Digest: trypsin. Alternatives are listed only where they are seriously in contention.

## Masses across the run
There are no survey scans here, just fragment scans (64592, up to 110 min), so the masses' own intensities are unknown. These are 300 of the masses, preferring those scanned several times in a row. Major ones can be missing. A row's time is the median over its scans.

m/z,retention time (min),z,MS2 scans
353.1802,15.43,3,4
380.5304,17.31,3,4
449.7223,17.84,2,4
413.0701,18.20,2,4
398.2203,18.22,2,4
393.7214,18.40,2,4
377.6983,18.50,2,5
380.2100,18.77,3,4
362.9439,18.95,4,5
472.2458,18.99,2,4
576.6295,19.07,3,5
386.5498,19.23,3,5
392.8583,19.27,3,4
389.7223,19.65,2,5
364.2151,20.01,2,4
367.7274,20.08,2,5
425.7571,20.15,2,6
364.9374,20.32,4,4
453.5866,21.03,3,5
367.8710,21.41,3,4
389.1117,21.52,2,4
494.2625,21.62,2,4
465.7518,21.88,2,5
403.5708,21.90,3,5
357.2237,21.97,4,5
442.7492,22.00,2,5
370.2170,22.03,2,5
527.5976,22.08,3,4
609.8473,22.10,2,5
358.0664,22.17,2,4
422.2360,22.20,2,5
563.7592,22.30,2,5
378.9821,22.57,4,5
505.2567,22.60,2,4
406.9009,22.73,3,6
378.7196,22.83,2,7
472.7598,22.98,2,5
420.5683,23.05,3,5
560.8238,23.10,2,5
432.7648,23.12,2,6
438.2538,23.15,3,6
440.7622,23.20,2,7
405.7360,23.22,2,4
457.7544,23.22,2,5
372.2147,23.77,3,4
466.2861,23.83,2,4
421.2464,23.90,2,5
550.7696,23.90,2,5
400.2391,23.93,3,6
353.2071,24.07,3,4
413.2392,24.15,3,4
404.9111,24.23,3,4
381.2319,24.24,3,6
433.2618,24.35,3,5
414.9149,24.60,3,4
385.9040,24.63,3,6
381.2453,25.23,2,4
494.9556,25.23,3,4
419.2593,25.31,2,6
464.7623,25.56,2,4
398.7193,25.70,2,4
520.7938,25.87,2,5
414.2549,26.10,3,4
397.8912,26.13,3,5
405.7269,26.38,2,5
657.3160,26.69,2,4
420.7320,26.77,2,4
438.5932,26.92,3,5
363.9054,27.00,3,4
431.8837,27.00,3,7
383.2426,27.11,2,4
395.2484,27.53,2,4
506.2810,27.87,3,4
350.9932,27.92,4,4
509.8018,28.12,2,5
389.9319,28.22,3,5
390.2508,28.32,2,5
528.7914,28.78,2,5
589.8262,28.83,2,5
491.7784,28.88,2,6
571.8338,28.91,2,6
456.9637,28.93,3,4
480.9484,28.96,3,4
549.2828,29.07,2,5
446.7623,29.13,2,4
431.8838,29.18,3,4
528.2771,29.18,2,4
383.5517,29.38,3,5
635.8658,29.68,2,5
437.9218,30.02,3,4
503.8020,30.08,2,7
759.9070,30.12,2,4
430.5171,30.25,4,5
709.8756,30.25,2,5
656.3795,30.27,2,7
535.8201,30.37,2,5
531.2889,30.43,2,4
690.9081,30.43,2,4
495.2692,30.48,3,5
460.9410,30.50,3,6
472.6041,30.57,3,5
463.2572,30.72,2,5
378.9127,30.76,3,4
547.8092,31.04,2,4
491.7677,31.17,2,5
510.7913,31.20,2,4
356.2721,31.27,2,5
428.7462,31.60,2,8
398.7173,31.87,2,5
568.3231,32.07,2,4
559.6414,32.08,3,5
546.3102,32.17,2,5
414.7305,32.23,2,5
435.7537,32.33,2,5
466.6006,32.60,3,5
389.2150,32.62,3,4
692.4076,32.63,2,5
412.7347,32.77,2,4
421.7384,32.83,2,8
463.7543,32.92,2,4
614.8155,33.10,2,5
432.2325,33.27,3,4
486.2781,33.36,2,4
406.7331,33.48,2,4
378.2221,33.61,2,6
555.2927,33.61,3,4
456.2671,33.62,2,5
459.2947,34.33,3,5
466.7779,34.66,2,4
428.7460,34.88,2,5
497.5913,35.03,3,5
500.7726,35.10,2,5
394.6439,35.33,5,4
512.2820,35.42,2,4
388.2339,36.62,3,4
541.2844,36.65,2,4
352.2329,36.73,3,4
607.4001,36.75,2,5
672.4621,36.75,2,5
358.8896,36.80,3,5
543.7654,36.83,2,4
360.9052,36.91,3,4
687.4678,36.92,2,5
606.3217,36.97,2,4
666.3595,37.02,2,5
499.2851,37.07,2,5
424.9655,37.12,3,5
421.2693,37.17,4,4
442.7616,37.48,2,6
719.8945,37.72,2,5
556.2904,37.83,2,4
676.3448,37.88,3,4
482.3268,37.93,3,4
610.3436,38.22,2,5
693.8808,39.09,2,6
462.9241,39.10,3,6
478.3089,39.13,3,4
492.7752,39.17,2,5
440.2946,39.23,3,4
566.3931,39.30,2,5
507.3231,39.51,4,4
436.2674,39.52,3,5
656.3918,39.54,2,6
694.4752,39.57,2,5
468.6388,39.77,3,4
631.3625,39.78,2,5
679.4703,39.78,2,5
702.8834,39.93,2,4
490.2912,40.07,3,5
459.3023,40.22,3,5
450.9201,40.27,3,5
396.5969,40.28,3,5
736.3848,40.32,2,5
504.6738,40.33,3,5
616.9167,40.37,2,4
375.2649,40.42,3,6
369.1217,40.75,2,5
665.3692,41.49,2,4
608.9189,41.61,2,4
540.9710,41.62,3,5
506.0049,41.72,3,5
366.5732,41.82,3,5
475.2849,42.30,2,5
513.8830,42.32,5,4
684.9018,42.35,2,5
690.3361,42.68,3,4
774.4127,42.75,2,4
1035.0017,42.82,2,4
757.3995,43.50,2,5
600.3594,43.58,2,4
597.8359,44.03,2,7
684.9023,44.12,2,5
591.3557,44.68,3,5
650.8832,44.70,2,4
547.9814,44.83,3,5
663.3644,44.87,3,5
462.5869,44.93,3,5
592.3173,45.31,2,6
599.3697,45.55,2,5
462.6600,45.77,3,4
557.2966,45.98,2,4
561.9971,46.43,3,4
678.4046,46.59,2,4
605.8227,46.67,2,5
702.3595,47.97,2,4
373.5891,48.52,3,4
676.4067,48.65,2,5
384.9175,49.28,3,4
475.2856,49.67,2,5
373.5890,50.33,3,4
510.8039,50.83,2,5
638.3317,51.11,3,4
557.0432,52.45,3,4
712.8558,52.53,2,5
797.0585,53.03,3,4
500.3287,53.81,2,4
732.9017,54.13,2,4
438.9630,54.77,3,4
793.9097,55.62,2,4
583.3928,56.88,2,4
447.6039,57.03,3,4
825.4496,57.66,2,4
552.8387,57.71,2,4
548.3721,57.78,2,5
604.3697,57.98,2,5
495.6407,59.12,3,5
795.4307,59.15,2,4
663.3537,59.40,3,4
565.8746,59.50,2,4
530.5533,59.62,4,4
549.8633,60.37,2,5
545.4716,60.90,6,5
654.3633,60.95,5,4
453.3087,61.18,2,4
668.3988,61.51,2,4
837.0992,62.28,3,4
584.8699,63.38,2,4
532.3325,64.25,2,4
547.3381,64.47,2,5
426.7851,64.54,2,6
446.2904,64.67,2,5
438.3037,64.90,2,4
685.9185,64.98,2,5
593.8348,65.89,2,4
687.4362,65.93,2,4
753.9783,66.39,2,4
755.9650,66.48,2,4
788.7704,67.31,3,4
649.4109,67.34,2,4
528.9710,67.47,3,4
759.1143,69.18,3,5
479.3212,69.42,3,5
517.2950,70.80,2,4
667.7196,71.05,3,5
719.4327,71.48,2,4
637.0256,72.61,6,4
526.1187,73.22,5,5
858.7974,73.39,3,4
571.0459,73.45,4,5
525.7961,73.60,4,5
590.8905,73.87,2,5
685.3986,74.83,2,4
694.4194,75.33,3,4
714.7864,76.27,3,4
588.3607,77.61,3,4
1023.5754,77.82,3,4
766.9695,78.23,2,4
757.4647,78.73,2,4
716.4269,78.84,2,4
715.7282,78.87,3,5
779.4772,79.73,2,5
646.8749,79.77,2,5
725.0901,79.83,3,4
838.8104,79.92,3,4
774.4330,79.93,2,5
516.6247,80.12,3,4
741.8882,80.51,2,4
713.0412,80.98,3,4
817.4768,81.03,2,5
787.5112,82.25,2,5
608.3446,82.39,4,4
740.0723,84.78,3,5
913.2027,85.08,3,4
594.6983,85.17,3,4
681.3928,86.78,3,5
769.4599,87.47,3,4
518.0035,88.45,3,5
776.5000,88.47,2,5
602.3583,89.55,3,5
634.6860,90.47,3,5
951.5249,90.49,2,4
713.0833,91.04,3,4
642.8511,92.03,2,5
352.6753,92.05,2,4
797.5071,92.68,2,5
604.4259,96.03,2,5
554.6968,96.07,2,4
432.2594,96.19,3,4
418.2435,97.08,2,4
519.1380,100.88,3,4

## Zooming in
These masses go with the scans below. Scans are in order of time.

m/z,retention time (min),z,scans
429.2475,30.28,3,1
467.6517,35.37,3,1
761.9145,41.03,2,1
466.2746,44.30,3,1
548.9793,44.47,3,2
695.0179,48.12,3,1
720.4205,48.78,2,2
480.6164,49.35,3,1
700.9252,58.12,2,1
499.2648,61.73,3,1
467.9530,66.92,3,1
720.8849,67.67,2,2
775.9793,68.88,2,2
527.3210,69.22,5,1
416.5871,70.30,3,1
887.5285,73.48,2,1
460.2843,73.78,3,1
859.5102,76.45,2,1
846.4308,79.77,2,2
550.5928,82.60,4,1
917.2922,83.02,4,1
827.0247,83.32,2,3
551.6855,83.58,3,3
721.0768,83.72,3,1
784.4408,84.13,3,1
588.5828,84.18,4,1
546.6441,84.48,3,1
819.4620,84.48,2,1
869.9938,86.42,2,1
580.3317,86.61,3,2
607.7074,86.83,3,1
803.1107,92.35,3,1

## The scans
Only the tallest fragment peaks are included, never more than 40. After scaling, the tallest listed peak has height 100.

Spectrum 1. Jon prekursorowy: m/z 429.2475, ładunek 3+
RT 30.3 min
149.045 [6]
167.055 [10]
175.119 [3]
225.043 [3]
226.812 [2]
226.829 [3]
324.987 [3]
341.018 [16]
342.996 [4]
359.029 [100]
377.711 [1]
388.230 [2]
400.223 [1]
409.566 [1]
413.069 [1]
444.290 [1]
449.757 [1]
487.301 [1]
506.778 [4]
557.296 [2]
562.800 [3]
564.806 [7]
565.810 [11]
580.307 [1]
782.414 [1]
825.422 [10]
Identified fragments: 175.119 is y1, 388.230 is y3, 400.223 is b5++, 449.757 is b6++, 487.301 is y4, 506.778 is b7++, 782.414 is b5-NH3, 825.422 is y8
Proposed peptides:
1. (tmtpro)-RPD(-h2o)GSVNVR (outside chance, 25%)
2. (tmtpro)-RPDGS(-h2o)VNVR (outside chance, 10%)
3. none of these (favoured, 65%)

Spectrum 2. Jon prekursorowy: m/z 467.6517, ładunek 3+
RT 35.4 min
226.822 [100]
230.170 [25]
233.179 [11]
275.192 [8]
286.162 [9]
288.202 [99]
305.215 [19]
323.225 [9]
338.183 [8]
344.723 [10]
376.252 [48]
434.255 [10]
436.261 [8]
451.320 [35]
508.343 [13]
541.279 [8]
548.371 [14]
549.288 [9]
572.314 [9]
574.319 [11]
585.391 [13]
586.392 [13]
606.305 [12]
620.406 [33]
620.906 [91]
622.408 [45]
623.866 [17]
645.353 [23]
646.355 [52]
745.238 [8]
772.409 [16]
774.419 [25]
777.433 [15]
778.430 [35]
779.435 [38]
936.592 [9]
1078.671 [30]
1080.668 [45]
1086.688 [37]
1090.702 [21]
Identified fragments: none made
Proposed peptides: unassigned

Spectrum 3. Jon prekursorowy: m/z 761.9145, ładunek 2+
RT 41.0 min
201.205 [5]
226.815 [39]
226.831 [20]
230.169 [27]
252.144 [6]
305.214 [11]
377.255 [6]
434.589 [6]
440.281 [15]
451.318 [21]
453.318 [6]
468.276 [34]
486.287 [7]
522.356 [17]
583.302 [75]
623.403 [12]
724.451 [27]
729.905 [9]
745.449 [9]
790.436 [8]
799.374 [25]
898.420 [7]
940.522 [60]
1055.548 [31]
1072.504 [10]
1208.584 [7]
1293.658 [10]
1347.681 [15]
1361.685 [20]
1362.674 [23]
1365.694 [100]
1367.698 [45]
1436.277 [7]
Identified fragments: 305.214 is intact tag, 440.281 is a1, 451.318 is y1, 468.276 is b1, 522.356 is y2, 583.302 is b2, 623.403 is y3, 724.451 is y4, 799.374 is b4, 940.522 is y6, 1055.548 is y7, 1072.504 is b7
Proposed peptides:
1. (tmtpro)-YN(deam)TDTTAK(tmtpro) (secure, 99%)

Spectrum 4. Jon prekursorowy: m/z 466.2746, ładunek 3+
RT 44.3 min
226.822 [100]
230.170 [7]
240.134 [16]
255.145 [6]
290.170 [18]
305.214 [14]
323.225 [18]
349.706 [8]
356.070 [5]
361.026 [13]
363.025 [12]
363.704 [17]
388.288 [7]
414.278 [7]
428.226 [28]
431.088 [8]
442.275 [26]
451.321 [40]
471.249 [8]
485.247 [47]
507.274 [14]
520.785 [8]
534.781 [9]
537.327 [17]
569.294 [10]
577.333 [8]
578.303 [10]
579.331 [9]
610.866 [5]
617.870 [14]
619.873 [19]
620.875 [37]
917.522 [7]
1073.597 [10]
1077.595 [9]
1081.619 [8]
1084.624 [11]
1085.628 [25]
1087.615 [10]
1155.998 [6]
Identified fragments: none made
Proposed peptides: no peptide assigned

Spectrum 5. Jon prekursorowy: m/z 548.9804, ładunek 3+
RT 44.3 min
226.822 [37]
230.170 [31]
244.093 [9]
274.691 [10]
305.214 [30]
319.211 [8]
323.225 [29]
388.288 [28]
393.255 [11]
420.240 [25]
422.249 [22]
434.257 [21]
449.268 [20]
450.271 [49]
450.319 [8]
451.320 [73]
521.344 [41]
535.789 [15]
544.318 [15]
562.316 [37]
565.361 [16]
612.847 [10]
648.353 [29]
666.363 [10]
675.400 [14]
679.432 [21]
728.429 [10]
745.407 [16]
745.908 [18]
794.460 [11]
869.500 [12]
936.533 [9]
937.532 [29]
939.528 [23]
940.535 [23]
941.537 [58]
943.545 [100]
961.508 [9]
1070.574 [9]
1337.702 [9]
Identified fragments: none made
Proposed peptides: no confident match

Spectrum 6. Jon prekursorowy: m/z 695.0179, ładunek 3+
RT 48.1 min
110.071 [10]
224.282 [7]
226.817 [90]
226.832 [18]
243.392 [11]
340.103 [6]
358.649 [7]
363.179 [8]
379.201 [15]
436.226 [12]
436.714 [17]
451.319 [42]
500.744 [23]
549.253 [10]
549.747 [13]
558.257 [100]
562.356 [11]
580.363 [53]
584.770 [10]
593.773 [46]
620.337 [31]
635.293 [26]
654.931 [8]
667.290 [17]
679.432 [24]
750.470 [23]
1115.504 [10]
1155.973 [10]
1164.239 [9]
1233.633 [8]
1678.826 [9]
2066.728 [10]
Identified fragments: 110.071 is Imm-H, 379.201 is b3++, 436.714 is b4++, 451.319 is y1, 500.744 is b5++, 549.253 is b6-H2O++, 549.747 is b6-NH3++, 558.257 is b6++, 562.356 is y2-H2O, 580.363 is y2, 584.770 is b7-H2O++, 593.773 is b7++, 620.337 is b2, 667.290 is b8++, 679.432 is y3, 750.470 is y4, 1115.504 is b6
Proposed peptides:
1. (tmtpro)-WEHN(deam)QDAM(ox)AVEK(tmtpro) (probable, 85%)
2. (tmtpro)-WEHNQ(deam)DAM(ox)AVEK(tmtpro) (outside chance, 15%)

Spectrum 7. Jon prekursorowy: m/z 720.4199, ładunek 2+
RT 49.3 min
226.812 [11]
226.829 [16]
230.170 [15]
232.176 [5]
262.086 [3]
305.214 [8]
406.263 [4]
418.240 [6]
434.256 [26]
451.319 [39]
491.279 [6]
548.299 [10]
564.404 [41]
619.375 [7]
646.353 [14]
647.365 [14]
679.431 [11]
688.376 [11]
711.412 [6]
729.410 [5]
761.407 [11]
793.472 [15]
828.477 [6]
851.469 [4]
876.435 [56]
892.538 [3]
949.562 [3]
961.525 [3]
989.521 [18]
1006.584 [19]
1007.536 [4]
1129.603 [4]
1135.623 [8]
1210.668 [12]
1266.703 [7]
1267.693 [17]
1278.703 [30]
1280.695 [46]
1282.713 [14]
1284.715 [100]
Identified fragments: 305.214 is intact tag, 406.263 is a1, 434.256 is b1, 451.319 is y1, 491.279 is b2, 548.299 is b3, 564.404 is y2, 619.375 is a4, 647.365 is b4, 679.431 is y3, 711.412 is p-H2O++, 761.407 is b5, 793.472 is y4, 876.435 is b6, 892.538 is y5, 949.562 is y6, 961.525 is a7, 989.521 is b7, 1006.584 is y7
Proposed peptides:
1. (tmtpro)-EGGVNDLK(tmtpro) (secure, 99%)

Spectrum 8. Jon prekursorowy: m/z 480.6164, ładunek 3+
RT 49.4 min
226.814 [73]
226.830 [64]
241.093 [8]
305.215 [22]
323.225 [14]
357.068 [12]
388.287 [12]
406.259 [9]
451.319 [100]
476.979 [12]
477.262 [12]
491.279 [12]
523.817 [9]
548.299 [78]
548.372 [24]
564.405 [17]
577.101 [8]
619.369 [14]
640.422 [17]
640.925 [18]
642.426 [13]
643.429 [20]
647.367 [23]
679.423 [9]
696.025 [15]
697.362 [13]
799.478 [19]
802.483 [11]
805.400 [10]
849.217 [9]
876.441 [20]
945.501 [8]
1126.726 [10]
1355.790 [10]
The same neutral mass as scan 7, in a different charge state and at about the same time. Recurring here: that scan's b2, b3, b4, b6, y1, y2 and y3.
Identified fragments: 305.215 is intact tag, 406.259 is a1, 451.319 is y1, 491.279 is b2, 548.299 is b3, 564.405 is y2, 619.369 is a4, 647.367 is b4, 679.423 is y3, 876.441 is b6
Proposed peptides:
1. (tmtpro)-EGGVNDLK(tmtpro) (secure, 99%)

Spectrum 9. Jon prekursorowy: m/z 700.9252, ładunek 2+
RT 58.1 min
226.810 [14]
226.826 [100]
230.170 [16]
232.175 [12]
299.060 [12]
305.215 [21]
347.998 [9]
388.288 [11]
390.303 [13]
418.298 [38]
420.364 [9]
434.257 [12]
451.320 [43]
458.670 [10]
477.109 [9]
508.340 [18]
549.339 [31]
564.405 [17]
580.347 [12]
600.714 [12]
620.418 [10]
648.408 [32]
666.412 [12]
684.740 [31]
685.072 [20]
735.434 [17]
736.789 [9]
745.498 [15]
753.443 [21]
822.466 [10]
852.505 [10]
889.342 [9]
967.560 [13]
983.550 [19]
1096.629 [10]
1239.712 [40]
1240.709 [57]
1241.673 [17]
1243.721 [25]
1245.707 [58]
Identified fragments: 305.215 is intact tag, 390.303 is a1, 418.298 is b1, 451.320 is y1, 508.340 is y2, 549.339 is b2, 620.418 is a3, 648.408 is b3, 666.412 is y4, 735.434 is b4, 753.443 is y5, 822.466 is b5, 852.505 is y6, 983.550 is y7
Proposed peptides:
1. (tmtpro)-LMVSSAGK(tmtpro) (secure, 99%)

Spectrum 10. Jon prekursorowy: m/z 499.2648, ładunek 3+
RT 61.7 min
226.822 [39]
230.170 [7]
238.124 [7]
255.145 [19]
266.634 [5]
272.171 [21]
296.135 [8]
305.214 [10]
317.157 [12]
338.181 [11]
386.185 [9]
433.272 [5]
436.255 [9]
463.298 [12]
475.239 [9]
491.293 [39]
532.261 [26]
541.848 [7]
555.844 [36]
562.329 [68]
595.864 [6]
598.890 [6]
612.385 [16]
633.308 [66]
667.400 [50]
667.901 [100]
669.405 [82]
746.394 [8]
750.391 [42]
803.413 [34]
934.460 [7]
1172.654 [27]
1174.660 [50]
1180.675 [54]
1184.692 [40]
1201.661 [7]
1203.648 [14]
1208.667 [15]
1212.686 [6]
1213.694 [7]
Identified fragments: 238.124 is y3++, 266.634 is y4++, 296.135 is int(TGH), 305.214 is intact tag, 317.157 is y5++, 338.181 is y2, 463.298 is a1, 475.239 is y3, 491.293 is b1, 532.261 is y4, 562.329 is b2, 633.308 is y5, 746.394 is y6, 750.391 is b4, 803.413 is y7, 934.460 is y8
Proposed peptides:
1. (tmtpro)-WAMGITGHYR (secure, 99%)

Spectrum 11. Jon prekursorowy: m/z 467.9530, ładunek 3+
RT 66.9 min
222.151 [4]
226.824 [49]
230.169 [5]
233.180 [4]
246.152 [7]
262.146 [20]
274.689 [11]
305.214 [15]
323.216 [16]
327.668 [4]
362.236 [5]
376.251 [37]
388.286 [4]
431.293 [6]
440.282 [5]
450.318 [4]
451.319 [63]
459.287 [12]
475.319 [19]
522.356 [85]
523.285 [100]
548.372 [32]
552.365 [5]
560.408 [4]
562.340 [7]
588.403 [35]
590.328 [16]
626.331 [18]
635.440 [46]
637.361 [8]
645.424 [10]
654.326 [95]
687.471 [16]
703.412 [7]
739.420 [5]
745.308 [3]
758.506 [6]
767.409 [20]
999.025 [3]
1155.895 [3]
Identified fragments: 305.214 is intact tag, 376.251 is b1, 440.282 is y5++, 451.319 is y1, 459.287 is b2-CH4SO, 522.356 is y2, 523.285 is b2, 590.328 is b3-CH4SO, 626.331 is a3, 635.440 is y3, 654.326 is b3, 703.412 is b4-CH4SO, 767.409 is b4
Proposed peptides:
1. (tmtpro)-AM(ox)MLLAK(tmtpro) (secure, 99%)
Likely also present: (tmtpro)-GLIVAPPK(tmtpro) [z=3] - 475.319 is b2, 548.372 is y2, 588.403 is b3, 645.424 is y3, 687.471 is b4, 758.506 is b5

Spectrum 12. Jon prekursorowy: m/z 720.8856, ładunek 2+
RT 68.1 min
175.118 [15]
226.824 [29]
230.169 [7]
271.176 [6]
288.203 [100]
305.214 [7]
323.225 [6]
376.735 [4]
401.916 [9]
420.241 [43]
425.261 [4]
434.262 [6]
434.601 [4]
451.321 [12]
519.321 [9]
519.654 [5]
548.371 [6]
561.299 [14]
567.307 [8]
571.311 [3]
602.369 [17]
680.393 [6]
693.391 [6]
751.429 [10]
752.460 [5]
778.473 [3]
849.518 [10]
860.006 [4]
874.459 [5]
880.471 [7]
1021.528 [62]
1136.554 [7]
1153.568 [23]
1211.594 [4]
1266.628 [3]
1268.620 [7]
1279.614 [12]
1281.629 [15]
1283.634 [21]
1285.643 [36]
Identified fragments: 175.118 is y1, 271.176 is y2-NH3, 288.203 is y2, 305.214 is intact tag, 420.241 is b1, 561.299 is y5, 567.307 is b2, 680.393 is b3, 751.429 is b4, 874.459 is y8, 880.471 is b5, 1021.528 is y9, 1153.568 is b8
Proposed peptides:
1. (tmtpro)-N(deam)FLAETGDIR (secure, 99%)

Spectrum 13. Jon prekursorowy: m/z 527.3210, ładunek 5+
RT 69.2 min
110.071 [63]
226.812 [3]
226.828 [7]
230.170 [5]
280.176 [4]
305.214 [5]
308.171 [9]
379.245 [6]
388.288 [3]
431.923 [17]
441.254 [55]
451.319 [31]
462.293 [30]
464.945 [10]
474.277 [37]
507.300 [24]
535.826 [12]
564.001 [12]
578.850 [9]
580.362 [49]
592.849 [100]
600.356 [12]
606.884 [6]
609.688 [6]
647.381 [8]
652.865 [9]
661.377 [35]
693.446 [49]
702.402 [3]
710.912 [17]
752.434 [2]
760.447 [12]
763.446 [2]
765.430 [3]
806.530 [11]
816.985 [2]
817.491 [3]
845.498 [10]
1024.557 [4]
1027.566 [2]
Identified fragments: 110.071 is Imm-H, 305.214 is intact tag, 308.171 is int(IGH), 441.254 is b6+++, 451.319 is y1, 462.293 is b3++, 474.277 is b7+++, 507.300 is b8+++, 535.826 is b4++, 564.001 is b10+++, 580.362 is y2, 592.849 is b5++, 606.884 is y8++, 609.688 is b11+++, 647.381 is b12+++, 652.865 is b6-NH3++, 661.377 is b6++, 693.446 is y3, 702.402 is b7-NH3++, 710.912 is b7++, 760.447 is b8++, 806.530 is y4, 816.985 is b9++, 817.491 is b9++ iso1, 845.498 is b10++
Proposed peptides:
1. (tmtpro)-AK(tmtpro)DFNHVVIGHILEK(tmtpro) (secure, 99%)

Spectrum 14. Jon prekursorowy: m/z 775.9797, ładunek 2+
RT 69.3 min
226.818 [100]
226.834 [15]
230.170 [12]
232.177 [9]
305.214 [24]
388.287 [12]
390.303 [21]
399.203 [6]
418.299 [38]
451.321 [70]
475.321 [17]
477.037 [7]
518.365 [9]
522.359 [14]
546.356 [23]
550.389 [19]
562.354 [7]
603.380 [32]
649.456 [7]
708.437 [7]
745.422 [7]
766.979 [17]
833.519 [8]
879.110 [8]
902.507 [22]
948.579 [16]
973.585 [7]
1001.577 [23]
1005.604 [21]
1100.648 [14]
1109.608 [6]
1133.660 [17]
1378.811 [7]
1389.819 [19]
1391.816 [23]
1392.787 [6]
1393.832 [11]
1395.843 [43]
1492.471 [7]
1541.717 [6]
Identified fragments: 305.214 is intact tag, 390.303 is a1, 399.203 is int(PW(ox)V), 418.299 is b1, 451.321 is y1, 475.321 is b2, 518.365 is a3, 546.356 is b3, 550.389 is y2, 603.380 is b4, 649.456 is y3, 766.979 is p-H2O++, 833.519 is y4-H2O, 902.507 is b6, 948.579 is y5, 973.585 is a7, 1001.577 is b7, 1005.604 is y6, 1100.648 is b8, 1133.660 is y8
Proposed peptides:
1. (tmtpro)-IGAGPW(ox)VVK(tmtpro) (favoured, 65%)
2. (tmtpro)-IGAGP(ox)WVVK(tmtpro) (outside chance, 10%)
3. none of these (outside chance, 25%)

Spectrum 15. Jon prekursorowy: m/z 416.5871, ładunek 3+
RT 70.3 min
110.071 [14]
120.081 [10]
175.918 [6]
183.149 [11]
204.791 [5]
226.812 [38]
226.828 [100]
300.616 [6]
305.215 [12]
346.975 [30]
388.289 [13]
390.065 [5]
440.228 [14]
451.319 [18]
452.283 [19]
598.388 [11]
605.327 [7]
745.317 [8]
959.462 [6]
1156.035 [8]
Identified fragments: none made
Proposed peptides: none found

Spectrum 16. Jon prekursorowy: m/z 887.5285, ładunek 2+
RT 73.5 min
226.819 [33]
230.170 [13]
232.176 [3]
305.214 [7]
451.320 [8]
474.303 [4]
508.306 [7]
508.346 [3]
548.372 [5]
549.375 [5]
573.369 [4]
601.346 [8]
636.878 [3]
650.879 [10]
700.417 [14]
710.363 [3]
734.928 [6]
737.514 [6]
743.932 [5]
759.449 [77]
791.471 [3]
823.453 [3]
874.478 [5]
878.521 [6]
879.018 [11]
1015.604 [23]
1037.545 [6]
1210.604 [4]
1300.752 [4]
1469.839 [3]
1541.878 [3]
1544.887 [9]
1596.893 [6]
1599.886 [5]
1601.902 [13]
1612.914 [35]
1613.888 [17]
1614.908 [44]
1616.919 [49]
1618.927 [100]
Identified fragments: 305.214 is intact tag, 474.303 is y4, 573.369 is y5, 601.346 is b4++, 650.879 is b5++, 700.417 is b6++, 734.928 is b7-H2O++, 737.514 is b1, 743.932 is b7++, 759.449 is y6, 791.471 is b8-H2O++, 874.478 is y7, 878.521 is p-H2O++, 879.018 is p-NH3++, 1015.604 is b3, 1037.545 is y8, 1300.752 is b5
Proposed peptides:
1. (tmtpro)-K(tmtpro)YDWVVSLR (secure, 99%)

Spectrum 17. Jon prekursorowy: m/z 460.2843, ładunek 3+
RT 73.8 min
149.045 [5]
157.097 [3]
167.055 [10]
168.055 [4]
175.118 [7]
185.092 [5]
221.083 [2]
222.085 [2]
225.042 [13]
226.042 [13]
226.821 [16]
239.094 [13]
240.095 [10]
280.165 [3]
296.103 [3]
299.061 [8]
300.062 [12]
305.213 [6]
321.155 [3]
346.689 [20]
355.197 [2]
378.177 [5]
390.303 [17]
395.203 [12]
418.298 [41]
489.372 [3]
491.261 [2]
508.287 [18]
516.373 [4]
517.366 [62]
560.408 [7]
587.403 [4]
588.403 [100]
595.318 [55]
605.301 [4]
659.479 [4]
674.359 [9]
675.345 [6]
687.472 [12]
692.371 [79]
Identified fragments: 157.097 is int(PS-CO), 175.118 is y1, 185.092 is int(PS), 305.213 is intact tag, 321.155 is y2-NH3, 346.689 is y6++, 355.197 is int(AVPS), 378.177 is y3-NH3, 390.303 is a1, 395.203 is y3, 418.298 is b1, 489.372 is a2, 491.261 is y4-NH3, 508.287 is y4, 517.366 is b2, 560.408 is a3, 588.403 is b3, 595.318 is y5, 659.479 is a4, 674.359 is y6-H2O, 675.345 is y6-NH3, 687.472 is b4, 692.371 is y6
Proposed peptides:
1. (tmtpro)-IVAVPSLGYR (secure, 99%)

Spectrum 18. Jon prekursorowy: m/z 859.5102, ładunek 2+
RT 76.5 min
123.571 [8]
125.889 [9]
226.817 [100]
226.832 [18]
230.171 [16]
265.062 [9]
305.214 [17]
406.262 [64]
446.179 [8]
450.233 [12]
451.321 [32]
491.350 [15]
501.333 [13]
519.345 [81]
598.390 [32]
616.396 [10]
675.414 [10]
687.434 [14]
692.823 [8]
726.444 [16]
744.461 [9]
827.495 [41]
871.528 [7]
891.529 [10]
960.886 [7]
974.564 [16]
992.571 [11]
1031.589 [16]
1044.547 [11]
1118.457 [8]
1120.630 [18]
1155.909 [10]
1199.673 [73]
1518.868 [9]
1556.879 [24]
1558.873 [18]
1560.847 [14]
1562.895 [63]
Identified fragments: 305.214 is intact tag, 406.262 is b1, 451.321 is y1, 491.350 is a2, 501.333 is b2-H2O, 519.345 is b2, 598.390 is y2, 616.396 is b3, 687.434 is b4, 726.444 is y3, 744.461 is b5, 827.495 is y4, 891.529 is b6, 974.564 is y5, 992.571 is b7, 1031.589 is y6, 1120.630 is b8, 1199.673 is y8
Proposed peptides:
1. (tmtpro)-TLPAGFTQFK(tmtpro) (secure, 99%)

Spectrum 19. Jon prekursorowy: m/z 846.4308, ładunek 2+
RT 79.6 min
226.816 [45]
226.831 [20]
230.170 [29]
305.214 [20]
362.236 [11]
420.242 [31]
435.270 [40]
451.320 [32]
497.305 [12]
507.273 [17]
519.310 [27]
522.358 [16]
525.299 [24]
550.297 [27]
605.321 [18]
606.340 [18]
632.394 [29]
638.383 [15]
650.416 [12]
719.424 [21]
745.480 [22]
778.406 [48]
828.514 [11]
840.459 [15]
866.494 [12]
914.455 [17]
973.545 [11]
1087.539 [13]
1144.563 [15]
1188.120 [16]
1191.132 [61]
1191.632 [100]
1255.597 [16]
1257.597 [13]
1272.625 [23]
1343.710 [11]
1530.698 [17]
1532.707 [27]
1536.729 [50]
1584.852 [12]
Identified fragments: 305.214 is intact tag, 420.242 is b1, 435.270 is y3, 550.297 is y4, 605.321 is b3, 778.406 is y6, 914.455 is b6, 1087.539 is y9, 1144.563 is y10, 1255.597 is y11-NH3, 1257.597 is b9, 1272.625 is y11
Proposed peptides:
1. (tmtpro)-DQGPPDLDDIFR (secure, 99%)
Likely also present: (tmtpro)-SDVLFNFNK(tmtpro) [z=2] - 451.320 is y1, 507.273 is b2, 606.340 is b3, 719.424 is b4, 866.494 is b5, 973.545 is y5

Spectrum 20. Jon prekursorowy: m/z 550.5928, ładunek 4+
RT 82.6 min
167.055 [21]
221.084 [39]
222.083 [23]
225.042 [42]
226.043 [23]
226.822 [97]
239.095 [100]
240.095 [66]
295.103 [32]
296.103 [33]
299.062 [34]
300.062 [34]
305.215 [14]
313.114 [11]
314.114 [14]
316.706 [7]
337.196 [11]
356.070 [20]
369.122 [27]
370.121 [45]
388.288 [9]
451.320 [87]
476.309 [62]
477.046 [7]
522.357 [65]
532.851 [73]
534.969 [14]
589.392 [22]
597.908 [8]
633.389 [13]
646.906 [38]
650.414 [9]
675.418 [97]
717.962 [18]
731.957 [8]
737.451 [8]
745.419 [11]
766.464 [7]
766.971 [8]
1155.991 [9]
Identified fragments: 305.215 is intact tag, 451.320 is y1, 476.309 is b3++, 522.357 is y2, 532.851 is b4++, 589.392 is b5++, 633.389 is y3-NH3, 646.906 is b6++, 650.414 is y3, 675.418 is b7++, 731.957 is b8++, 737.451 is y4, 766.464 is b9-H2O++, 766.971 is b9-H2O++ iso1
Proposed peptides:
1. (tmtpro)-VK(tmtpro)DLLDGLSQAK(tmtpro) (secure, 99%)

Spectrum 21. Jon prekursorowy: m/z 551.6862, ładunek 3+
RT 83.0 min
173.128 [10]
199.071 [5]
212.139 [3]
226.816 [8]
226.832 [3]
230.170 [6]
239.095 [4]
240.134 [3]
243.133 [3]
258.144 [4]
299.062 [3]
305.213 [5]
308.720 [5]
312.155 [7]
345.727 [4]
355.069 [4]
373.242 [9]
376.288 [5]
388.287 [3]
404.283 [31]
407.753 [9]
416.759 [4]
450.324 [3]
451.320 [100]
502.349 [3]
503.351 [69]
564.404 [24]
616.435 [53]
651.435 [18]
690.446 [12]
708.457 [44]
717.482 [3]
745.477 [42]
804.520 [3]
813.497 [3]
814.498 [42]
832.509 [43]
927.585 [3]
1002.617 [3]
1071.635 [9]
Identified fragments: 240.134 is int(SLG-H2O), 243.133 is int(LE), 258.144 is int(SLG), 305.213 is intact tag, 345.727 is y4-H2O++, 376.288 is a1, 404.283 is b1, 451.320 is y1, 503.351 is b2, 564.404 is y2, 616.435 is b3, 651.435 is y3, 690.446 is y4-H2O, 708.457 is y4, 717.482 is a4, 745.477 is b4, 804.520 is y5-NH3, 814.498 is b5-H2O, 832.509 is b5, 927.585 is b6-H2O, 1002.617 is b7, 1071.635 is b8-H2O
Proposed peptides:
1. (tmtpro)-VVLESLGSIK(tmtpro) (secure, 99%)

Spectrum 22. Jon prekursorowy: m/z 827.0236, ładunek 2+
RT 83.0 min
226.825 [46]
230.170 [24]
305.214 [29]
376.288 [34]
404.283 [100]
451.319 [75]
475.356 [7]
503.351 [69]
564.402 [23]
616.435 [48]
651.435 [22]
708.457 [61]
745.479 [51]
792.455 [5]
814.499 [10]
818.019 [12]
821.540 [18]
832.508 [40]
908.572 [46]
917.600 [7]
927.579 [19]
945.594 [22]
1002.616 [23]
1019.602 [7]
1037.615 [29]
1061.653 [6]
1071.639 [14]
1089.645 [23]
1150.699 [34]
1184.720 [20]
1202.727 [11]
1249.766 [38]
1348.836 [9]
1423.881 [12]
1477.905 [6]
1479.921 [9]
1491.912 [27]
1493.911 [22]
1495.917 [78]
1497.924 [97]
The same neutral mass as scan 21, in a different charge state and at about the same time. Recurring here: scan 21's b3, b4, b5, b7, y1, y2, y3 and y4.
Identified fragments: 305.214 is intact tag, 376.288 is a1, 404.283 is b1, 451.319 is y1, 475.356 is a2, 503.351 is b2, 564.402 is y2, 616.435 is b3, 651.435 is y3, 708.457 is y4, 745.479 is b4, 814.499 is b5-H2O, 818.019 is p-H2O++, 821.540 is y5, 832.508 is b5, 908.572 is y6, 917.600 is a6, 927.579 is b6-H2O, 945.594 is b6, 1002.616 is b7, 1019.602 is y7-H2O, 1037.615 is y7, 1061.653 is a8, 1071.639 is b8-H2O, 1089.645 is b8, 1150.699 is y8, 1184.720 is b9-H2O, 1202.727 is b9, 1249.766 is y9
Proposed peptides:
1. (tmtpro)-VVLESLGSIK(tmtpro) (secure, 99%)

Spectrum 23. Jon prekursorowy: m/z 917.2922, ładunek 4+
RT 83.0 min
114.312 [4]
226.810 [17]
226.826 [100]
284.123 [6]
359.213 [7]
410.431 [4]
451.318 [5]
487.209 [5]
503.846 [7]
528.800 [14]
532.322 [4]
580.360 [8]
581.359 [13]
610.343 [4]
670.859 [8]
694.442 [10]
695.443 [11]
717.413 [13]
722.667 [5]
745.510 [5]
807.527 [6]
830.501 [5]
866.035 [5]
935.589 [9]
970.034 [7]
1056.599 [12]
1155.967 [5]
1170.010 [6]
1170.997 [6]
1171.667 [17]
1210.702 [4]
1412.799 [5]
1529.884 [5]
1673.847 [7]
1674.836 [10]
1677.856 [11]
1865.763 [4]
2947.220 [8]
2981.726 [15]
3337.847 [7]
Identified fragments: none made
Proposed peptides: none found

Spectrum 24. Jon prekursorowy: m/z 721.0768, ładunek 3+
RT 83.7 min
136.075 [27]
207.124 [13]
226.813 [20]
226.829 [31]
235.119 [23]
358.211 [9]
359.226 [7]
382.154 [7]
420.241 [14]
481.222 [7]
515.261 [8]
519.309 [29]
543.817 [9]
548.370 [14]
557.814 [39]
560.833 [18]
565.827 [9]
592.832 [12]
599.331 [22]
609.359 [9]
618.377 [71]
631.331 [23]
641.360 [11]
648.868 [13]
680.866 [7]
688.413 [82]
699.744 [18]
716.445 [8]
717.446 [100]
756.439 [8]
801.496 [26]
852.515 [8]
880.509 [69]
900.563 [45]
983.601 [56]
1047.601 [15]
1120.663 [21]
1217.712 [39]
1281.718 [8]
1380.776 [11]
Identified fragments: 136.075 is Imm-Y, 207.124 is int(PH-CO), 235.119 is int(PH), 358.211 is int(PLF), 382.154 is int(PHM(ox)), 420.241 is b1, 481.222 is int(PHM(ox)V), 519.309 is b2, 557.814 is b7++, 560.833 is y10-CH4SO++, 592.832 is y10++, 609.359 is y11-CH4SO++, 618.377 is b3, 631.331 is b8++, 641.360 is y11++, 680.866 is b9++, 688.413 is y6, 699.744 is p-CH4SO+++, 717.446 is b4, 801.496 is y7, 852.515 is a5, 880.509 is b5, 900.563 is y8, 983.601 is y9-CH4SO, 1047.601 is y9, 1120.663 is y10-CH4SO, 1217.712 is y11-CH4SO, 1281.718 is y11, 1380.776 is y12-CH4SO
Proposed peptides:
1. (tmtpro)-DVVVYPHM(ox)VIPLFVGR (secure, 99%)

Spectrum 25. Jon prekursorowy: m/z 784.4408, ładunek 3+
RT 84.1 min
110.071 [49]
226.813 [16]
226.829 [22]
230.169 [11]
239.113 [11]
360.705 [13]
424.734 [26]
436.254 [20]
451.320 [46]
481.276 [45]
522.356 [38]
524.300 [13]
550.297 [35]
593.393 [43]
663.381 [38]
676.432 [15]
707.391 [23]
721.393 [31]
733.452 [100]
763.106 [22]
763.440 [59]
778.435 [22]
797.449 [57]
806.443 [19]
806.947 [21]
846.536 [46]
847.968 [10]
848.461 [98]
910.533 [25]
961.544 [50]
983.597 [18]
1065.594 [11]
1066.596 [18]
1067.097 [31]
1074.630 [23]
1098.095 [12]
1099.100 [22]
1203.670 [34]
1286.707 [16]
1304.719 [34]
Identified fragments: 110.071 is Imm-H, 239.113 is int(TH), 436.254 is b1, 451.320 is y1, 522.356 is y2, 524.300 is y7++, 550.297 is b2, 593.393 is y3, 663.381 is b3, 676.432 is y4-CH4SO, 721.393 is b10++, 733.452 is y5-CH4SO, 763.106 is p-CH4SO+++, 763.440 is p-CH4SO+++ iso1, 778.435 is p-H2O+++, 797.449 is y5, 806.443 is b12++, 806.947 is b12++ iso1, 846.536 is y6-CH4SO, 848.461 is b5, 910.533 is y6, 961.544 is b6, 983.597 is y7-CH4SO, 1074.630 is b7, 1203.670 is b8, 1286.707 is b9-H2O, 1304.719 is b9
Proposed peptides:
1. (tmtpro)-MNIGQILETHLGM(ox)AAK(tmtpro) (secure, 99%)

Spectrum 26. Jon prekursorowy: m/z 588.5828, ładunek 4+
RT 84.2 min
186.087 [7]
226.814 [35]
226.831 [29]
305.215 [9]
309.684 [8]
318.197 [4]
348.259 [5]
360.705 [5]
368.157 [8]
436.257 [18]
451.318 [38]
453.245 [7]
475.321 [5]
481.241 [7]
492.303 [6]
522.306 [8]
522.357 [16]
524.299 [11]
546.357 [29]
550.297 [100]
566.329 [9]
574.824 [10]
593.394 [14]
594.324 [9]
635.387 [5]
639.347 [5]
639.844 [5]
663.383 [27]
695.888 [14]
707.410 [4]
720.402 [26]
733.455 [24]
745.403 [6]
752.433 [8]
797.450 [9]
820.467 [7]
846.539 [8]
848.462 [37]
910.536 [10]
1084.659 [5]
Same neutral mass as scan 25, in a different charge state and at about the same time. The peaks in common include that scan's b3, b5, y1, y2, y3, y5, y6 and y7++.
Identified fragments: 186.087 is int(GQ), 305.215 is intact tag, 368.157 is int(ETH), 436.257 is b1, 451.318 is y1, 481.241 is int(LETH), 492.303 is y7-CH4SO++, 522.306 is a2, 522.357 is y2, 524.299 is y7++, 550.297 is b2, 574.824 is y8++, 593.394 is y3, 635.387 is a3, 639.347 is y9++, 639.844 is y9++ iso1, 663.383 is b3, 695.888 is y10++, 720.402 is b4, 733.455 is y5-CH4SO, 752.433 is y11++, 797.450 is y5, 820.467 is a5, 846.539 is y6-CH4SO, 848.462 is b5, 910.536 is y6
Proposed peptides:
1. (tmtpro)-MNIGQILETHLGM(ox)AAK(tmtpro) (secure, 99%)

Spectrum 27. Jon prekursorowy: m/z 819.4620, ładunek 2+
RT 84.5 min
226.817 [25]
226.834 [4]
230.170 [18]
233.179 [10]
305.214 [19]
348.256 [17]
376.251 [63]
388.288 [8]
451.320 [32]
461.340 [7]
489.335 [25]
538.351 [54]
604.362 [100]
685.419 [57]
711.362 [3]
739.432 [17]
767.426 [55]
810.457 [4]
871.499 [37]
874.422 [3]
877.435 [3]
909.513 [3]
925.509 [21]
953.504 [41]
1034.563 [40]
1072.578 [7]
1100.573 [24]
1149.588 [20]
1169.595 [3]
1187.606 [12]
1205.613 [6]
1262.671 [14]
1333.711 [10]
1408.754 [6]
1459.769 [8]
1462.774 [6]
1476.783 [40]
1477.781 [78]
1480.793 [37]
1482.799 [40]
Identified fragments: 305.214 is intact tag, 348.256 is a1, 376.251 is b1, 451.320 is y1, 461.340 is a2, 489.335 is b2, 538.351 is y2, 604.362 is b3, 685.419 is y3, 739.432 is a4, 767.426 is b4, 810.457 is p-H2O++, 871.499 is y4, 925.509 is a5, 953.504 is b5, 1034.563 is y5, 1072.578 is a6, 1100.573 is b6, 1149.588 is y6, 1169.595 is b7-H2O, 1187.606 is b7, 1262.671 is y7
Proposed peptides:
1. (tmtpro)-AIDYWFSK(tmtpro) (secure, 99%)

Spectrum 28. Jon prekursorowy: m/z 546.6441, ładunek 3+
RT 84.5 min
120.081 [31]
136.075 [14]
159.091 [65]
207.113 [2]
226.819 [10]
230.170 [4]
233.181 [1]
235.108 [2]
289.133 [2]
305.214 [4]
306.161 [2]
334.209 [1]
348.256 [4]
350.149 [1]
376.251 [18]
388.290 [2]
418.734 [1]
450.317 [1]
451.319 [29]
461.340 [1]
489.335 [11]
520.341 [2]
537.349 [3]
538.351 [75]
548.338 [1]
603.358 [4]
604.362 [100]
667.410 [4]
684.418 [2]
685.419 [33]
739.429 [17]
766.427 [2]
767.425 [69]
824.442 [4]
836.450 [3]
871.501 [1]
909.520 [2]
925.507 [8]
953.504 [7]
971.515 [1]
Same neutral mass as scan 27, at another charge and at about the same time. Shared peaks include that scan's b2, b3, b4, b5, y1, y2, y3 and y4.
Identified fragments: 120.081 is Imm-F, 136.075 is Imm-Y, 159.091 is Imm-W, 207.113 is int(FS-CO), 235.108 is int(FS), 305.214 is intact tag, 334.209 is y3-H2O++, 348.256 is a1, 350.149 is int(YW), 376.251 is b1, 451.319 is y1, 461.340 is a2, 489.335 is b2, 520.341 is y2-H2O, 538.351 is y2, 604.362 is b3, 667.410 is y3-H2O, 685.419 is y3, 739.429 is a4, 767.425 is b4, 871.501 is y4, 925.507 is a5, 953.504 is b5
Proposed peptides:
1. (tmtpro)-AIDYWFSK(tmtpro) (secure, 99%)

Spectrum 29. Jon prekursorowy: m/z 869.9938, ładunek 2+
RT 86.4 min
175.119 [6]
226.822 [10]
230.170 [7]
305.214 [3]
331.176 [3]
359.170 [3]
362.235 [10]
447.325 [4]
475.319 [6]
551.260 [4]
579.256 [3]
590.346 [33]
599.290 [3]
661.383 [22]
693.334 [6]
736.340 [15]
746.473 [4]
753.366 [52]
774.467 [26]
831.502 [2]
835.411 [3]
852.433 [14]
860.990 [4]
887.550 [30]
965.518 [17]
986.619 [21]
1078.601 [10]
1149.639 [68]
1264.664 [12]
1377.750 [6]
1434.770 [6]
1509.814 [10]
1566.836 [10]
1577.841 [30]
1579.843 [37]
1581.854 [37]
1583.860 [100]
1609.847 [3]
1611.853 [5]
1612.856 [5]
Identified fragments: 175.119 is y1, 305.214 is intact tag, 359.170 is int(PGGF), 362.235 is b1, 447.325 is a2, 475.319 is b2, 579.256 is int(PGGFGY), 590.346 is b3, 599.290 is y5, 661.383 is b4, 736.340 is y7-NH3, 746.473 is a5, 753.366 is y7, 774.467 is b5, 835.411 is y8-NH3, 852.433 is y8, 860.990 is p-H2O++, 887.550 is b6, 965.518 is y9, 986.619 is b7, 1078.601 is y10, 1149.639 is y11, 1264.664 is y12, 1377.750 is y13
Proposed peptides:
1. (tmtpro)-GLDAILVPGGFGYR (secure, 99%)

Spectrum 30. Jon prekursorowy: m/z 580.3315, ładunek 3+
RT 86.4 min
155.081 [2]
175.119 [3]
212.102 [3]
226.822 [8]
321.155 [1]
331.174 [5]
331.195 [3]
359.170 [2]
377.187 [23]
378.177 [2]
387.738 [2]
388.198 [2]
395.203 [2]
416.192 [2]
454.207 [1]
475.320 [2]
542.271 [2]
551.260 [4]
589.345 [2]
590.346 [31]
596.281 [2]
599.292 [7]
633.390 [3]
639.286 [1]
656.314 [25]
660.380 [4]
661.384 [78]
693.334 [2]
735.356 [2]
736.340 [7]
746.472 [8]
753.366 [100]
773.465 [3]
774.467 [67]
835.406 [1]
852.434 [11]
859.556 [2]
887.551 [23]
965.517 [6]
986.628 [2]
The same neutral mass as scan 29, in a different charge state and at about the same time. Recurring here: scan 29's b4, b5, b6, y1, y5, y7, y8 and y9.
Identified fragments: 155.081 is int(PG), 175.119 is y1, 212.102 is int(PGG), 321.155 is y2-NH3, 359.170 is int(PGGF), 377.187 is y7++, 378.177 is y3-NH3, 395.203 is y3, 416.192 is int(PGGFG), 475.320 is b2, 542.271 is y4, 590.346 is b3, 599.292 is y5, 633.390 is a4, 639.286 is y6-NH3, 656.314 is y6, 661.384 is b4, 736.340 is y7-NH3, 746.472 is a5, 753.366 is y7, 774.467 is b5, 835.406 is y8-NH3, 852.434 is y8, 859.556 is a6, 887.551 is b6, 965.517 is y9
Proposed peptides:
1. (tmtpro)-GLDAILVPGGFGYR (secure, 99%)

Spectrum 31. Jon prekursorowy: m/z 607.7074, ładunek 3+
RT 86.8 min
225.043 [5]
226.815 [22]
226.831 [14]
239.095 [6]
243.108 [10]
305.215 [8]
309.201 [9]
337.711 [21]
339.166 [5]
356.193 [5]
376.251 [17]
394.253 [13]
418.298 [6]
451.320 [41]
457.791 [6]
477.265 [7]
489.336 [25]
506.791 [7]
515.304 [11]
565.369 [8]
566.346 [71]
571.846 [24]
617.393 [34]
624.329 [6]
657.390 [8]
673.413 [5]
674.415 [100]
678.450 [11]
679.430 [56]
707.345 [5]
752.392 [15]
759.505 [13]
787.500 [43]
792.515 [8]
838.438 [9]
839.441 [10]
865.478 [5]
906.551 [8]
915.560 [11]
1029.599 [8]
Identified fragments: 243.108 is int(QN), 305.215 is intact tag, 356.193 is int(LQN), 376.251 is b1, 451.320 is y1, 489.336 is b2, 566.346 is y2, 617.393 is b3, 657.390 is b4-NH3, 674.415 is b4, 679.430 is y3, 759.505 is a5, 787.500 is b5, 792.515 is y4, 906.551 is y5, 915.560 is b6, 1029.599 is b7
Proposed peptides:
1. (tmtpro)-ALQGLQNLLDK(tmtpro) (secure, 99%)

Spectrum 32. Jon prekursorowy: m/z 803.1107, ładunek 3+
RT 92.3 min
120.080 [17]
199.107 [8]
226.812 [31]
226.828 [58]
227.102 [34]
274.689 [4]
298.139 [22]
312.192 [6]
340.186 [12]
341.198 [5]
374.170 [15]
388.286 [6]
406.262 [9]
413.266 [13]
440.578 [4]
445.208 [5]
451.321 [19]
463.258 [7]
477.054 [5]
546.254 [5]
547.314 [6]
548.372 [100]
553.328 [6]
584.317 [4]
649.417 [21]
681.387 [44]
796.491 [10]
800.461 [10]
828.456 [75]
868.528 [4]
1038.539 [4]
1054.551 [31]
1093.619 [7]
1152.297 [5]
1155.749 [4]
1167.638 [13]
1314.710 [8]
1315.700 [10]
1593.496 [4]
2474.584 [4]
Identified fragments: 120.080 is Imm-F, 199.107 is int(TP), 227.102 is int(PE), 274.689 is y2++, 298.139 is int(PEA), 340.186 is int(PEI), 374.170 is int(FPE), 406.262 is b1, 445.208 is int(FPEA), 451.321 is y1, 546.254 is int(PEAFT), 547.314 is y7++, 548.372 is y2, 553.328 is b2, 649.417 is y3, 681.387 is b3, 796.491 is y4, 800.461 is a4, 828.456 is b4, 1054.551 is b6, 1093.619 is y7, 1167.638 is b7, 1314.710 is b8
Proposed peptides:
1. (tmtpro)-TFQFPEIFPEAFTPK(tmtpro) (secure, 99%)

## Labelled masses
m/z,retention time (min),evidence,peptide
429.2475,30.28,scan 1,(tmtpro)-RPD(-h2o)GSVNVR (only a guess)
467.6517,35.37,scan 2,unassigned
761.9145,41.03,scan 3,(tmtpro)-YN(deam)TDTTAK(tmtpro)
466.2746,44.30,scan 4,unassigned
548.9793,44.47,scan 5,unassigned
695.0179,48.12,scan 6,(tmtpro)-WEHN(deam)QDAM(ox)AVEK(tmtpro) (site uncertain)
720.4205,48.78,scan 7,(tmtpro)-EGGVNDLK(tmtpro)
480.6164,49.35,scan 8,(tmtpro)-EGGVNDLK(tmtpro)
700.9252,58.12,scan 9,(tmtpro)-LMVSSAGK(tmtpro)
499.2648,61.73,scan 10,(tmtpro)-WAMGITGHYR
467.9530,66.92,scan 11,(tmtpro)-AM(ox)MLLAK(tmtpro)
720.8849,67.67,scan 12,(tmtpro)-N(deam)FLAETGDIR
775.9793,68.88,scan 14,(tmtpro)-IGAGPW(ox)VVK(tmtpro) (uncertain)
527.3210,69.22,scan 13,(tmtpro)-AK(tmtpro)DFNHVVIGHILEK(tmtpro)
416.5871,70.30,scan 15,unassigned
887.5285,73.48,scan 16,(tmtpro)-K(tmtpro)YDWVVSLR
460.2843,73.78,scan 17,(tmtpro)-IVAVPSLGYR
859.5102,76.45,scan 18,(tmtpro)-TLPAGFTQFK(tmtpro)
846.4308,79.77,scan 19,(tmtpro)-DQGPPDLDDIFR
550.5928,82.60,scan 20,(tmtpro)-VK(tmtpro)DLLDGLSQAK(tmtpro)
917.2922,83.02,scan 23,unassigned
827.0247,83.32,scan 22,(tmtpro)-VVLESLGSIK(tmtpro)
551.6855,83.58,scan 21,(tmtpro)-VVLESLGSIK(tmtpro)
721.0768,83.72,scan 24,(tmtpro)-DVVVYPHM(ox)VIPLFVGR
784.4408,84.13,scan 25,(tmtpro)-MNIGQILETHLGM(ox)AAK(tmtpro)
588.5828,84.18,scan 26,(tmtpro)-MNIGQILETHLGM(ox)AAK(tmtpro)
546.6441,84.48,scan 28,(tmtpro)-AIDYWFSK(tmtpro)
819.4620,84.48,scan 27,(tmtpro)-AIDYWFSK(tmtpro)
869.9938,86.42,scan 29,(tmtpro)-GLDAILVPGGFGYR
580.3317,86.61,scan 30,(tmtpro)-GLDAILVPGGFGYR
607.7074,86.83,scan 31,(tmtpro)-ALQGLQNLLDK(tmtpro)
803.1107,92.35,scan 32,(tmtpro)-TFQFPEIFPEAFTPK(tmtpro)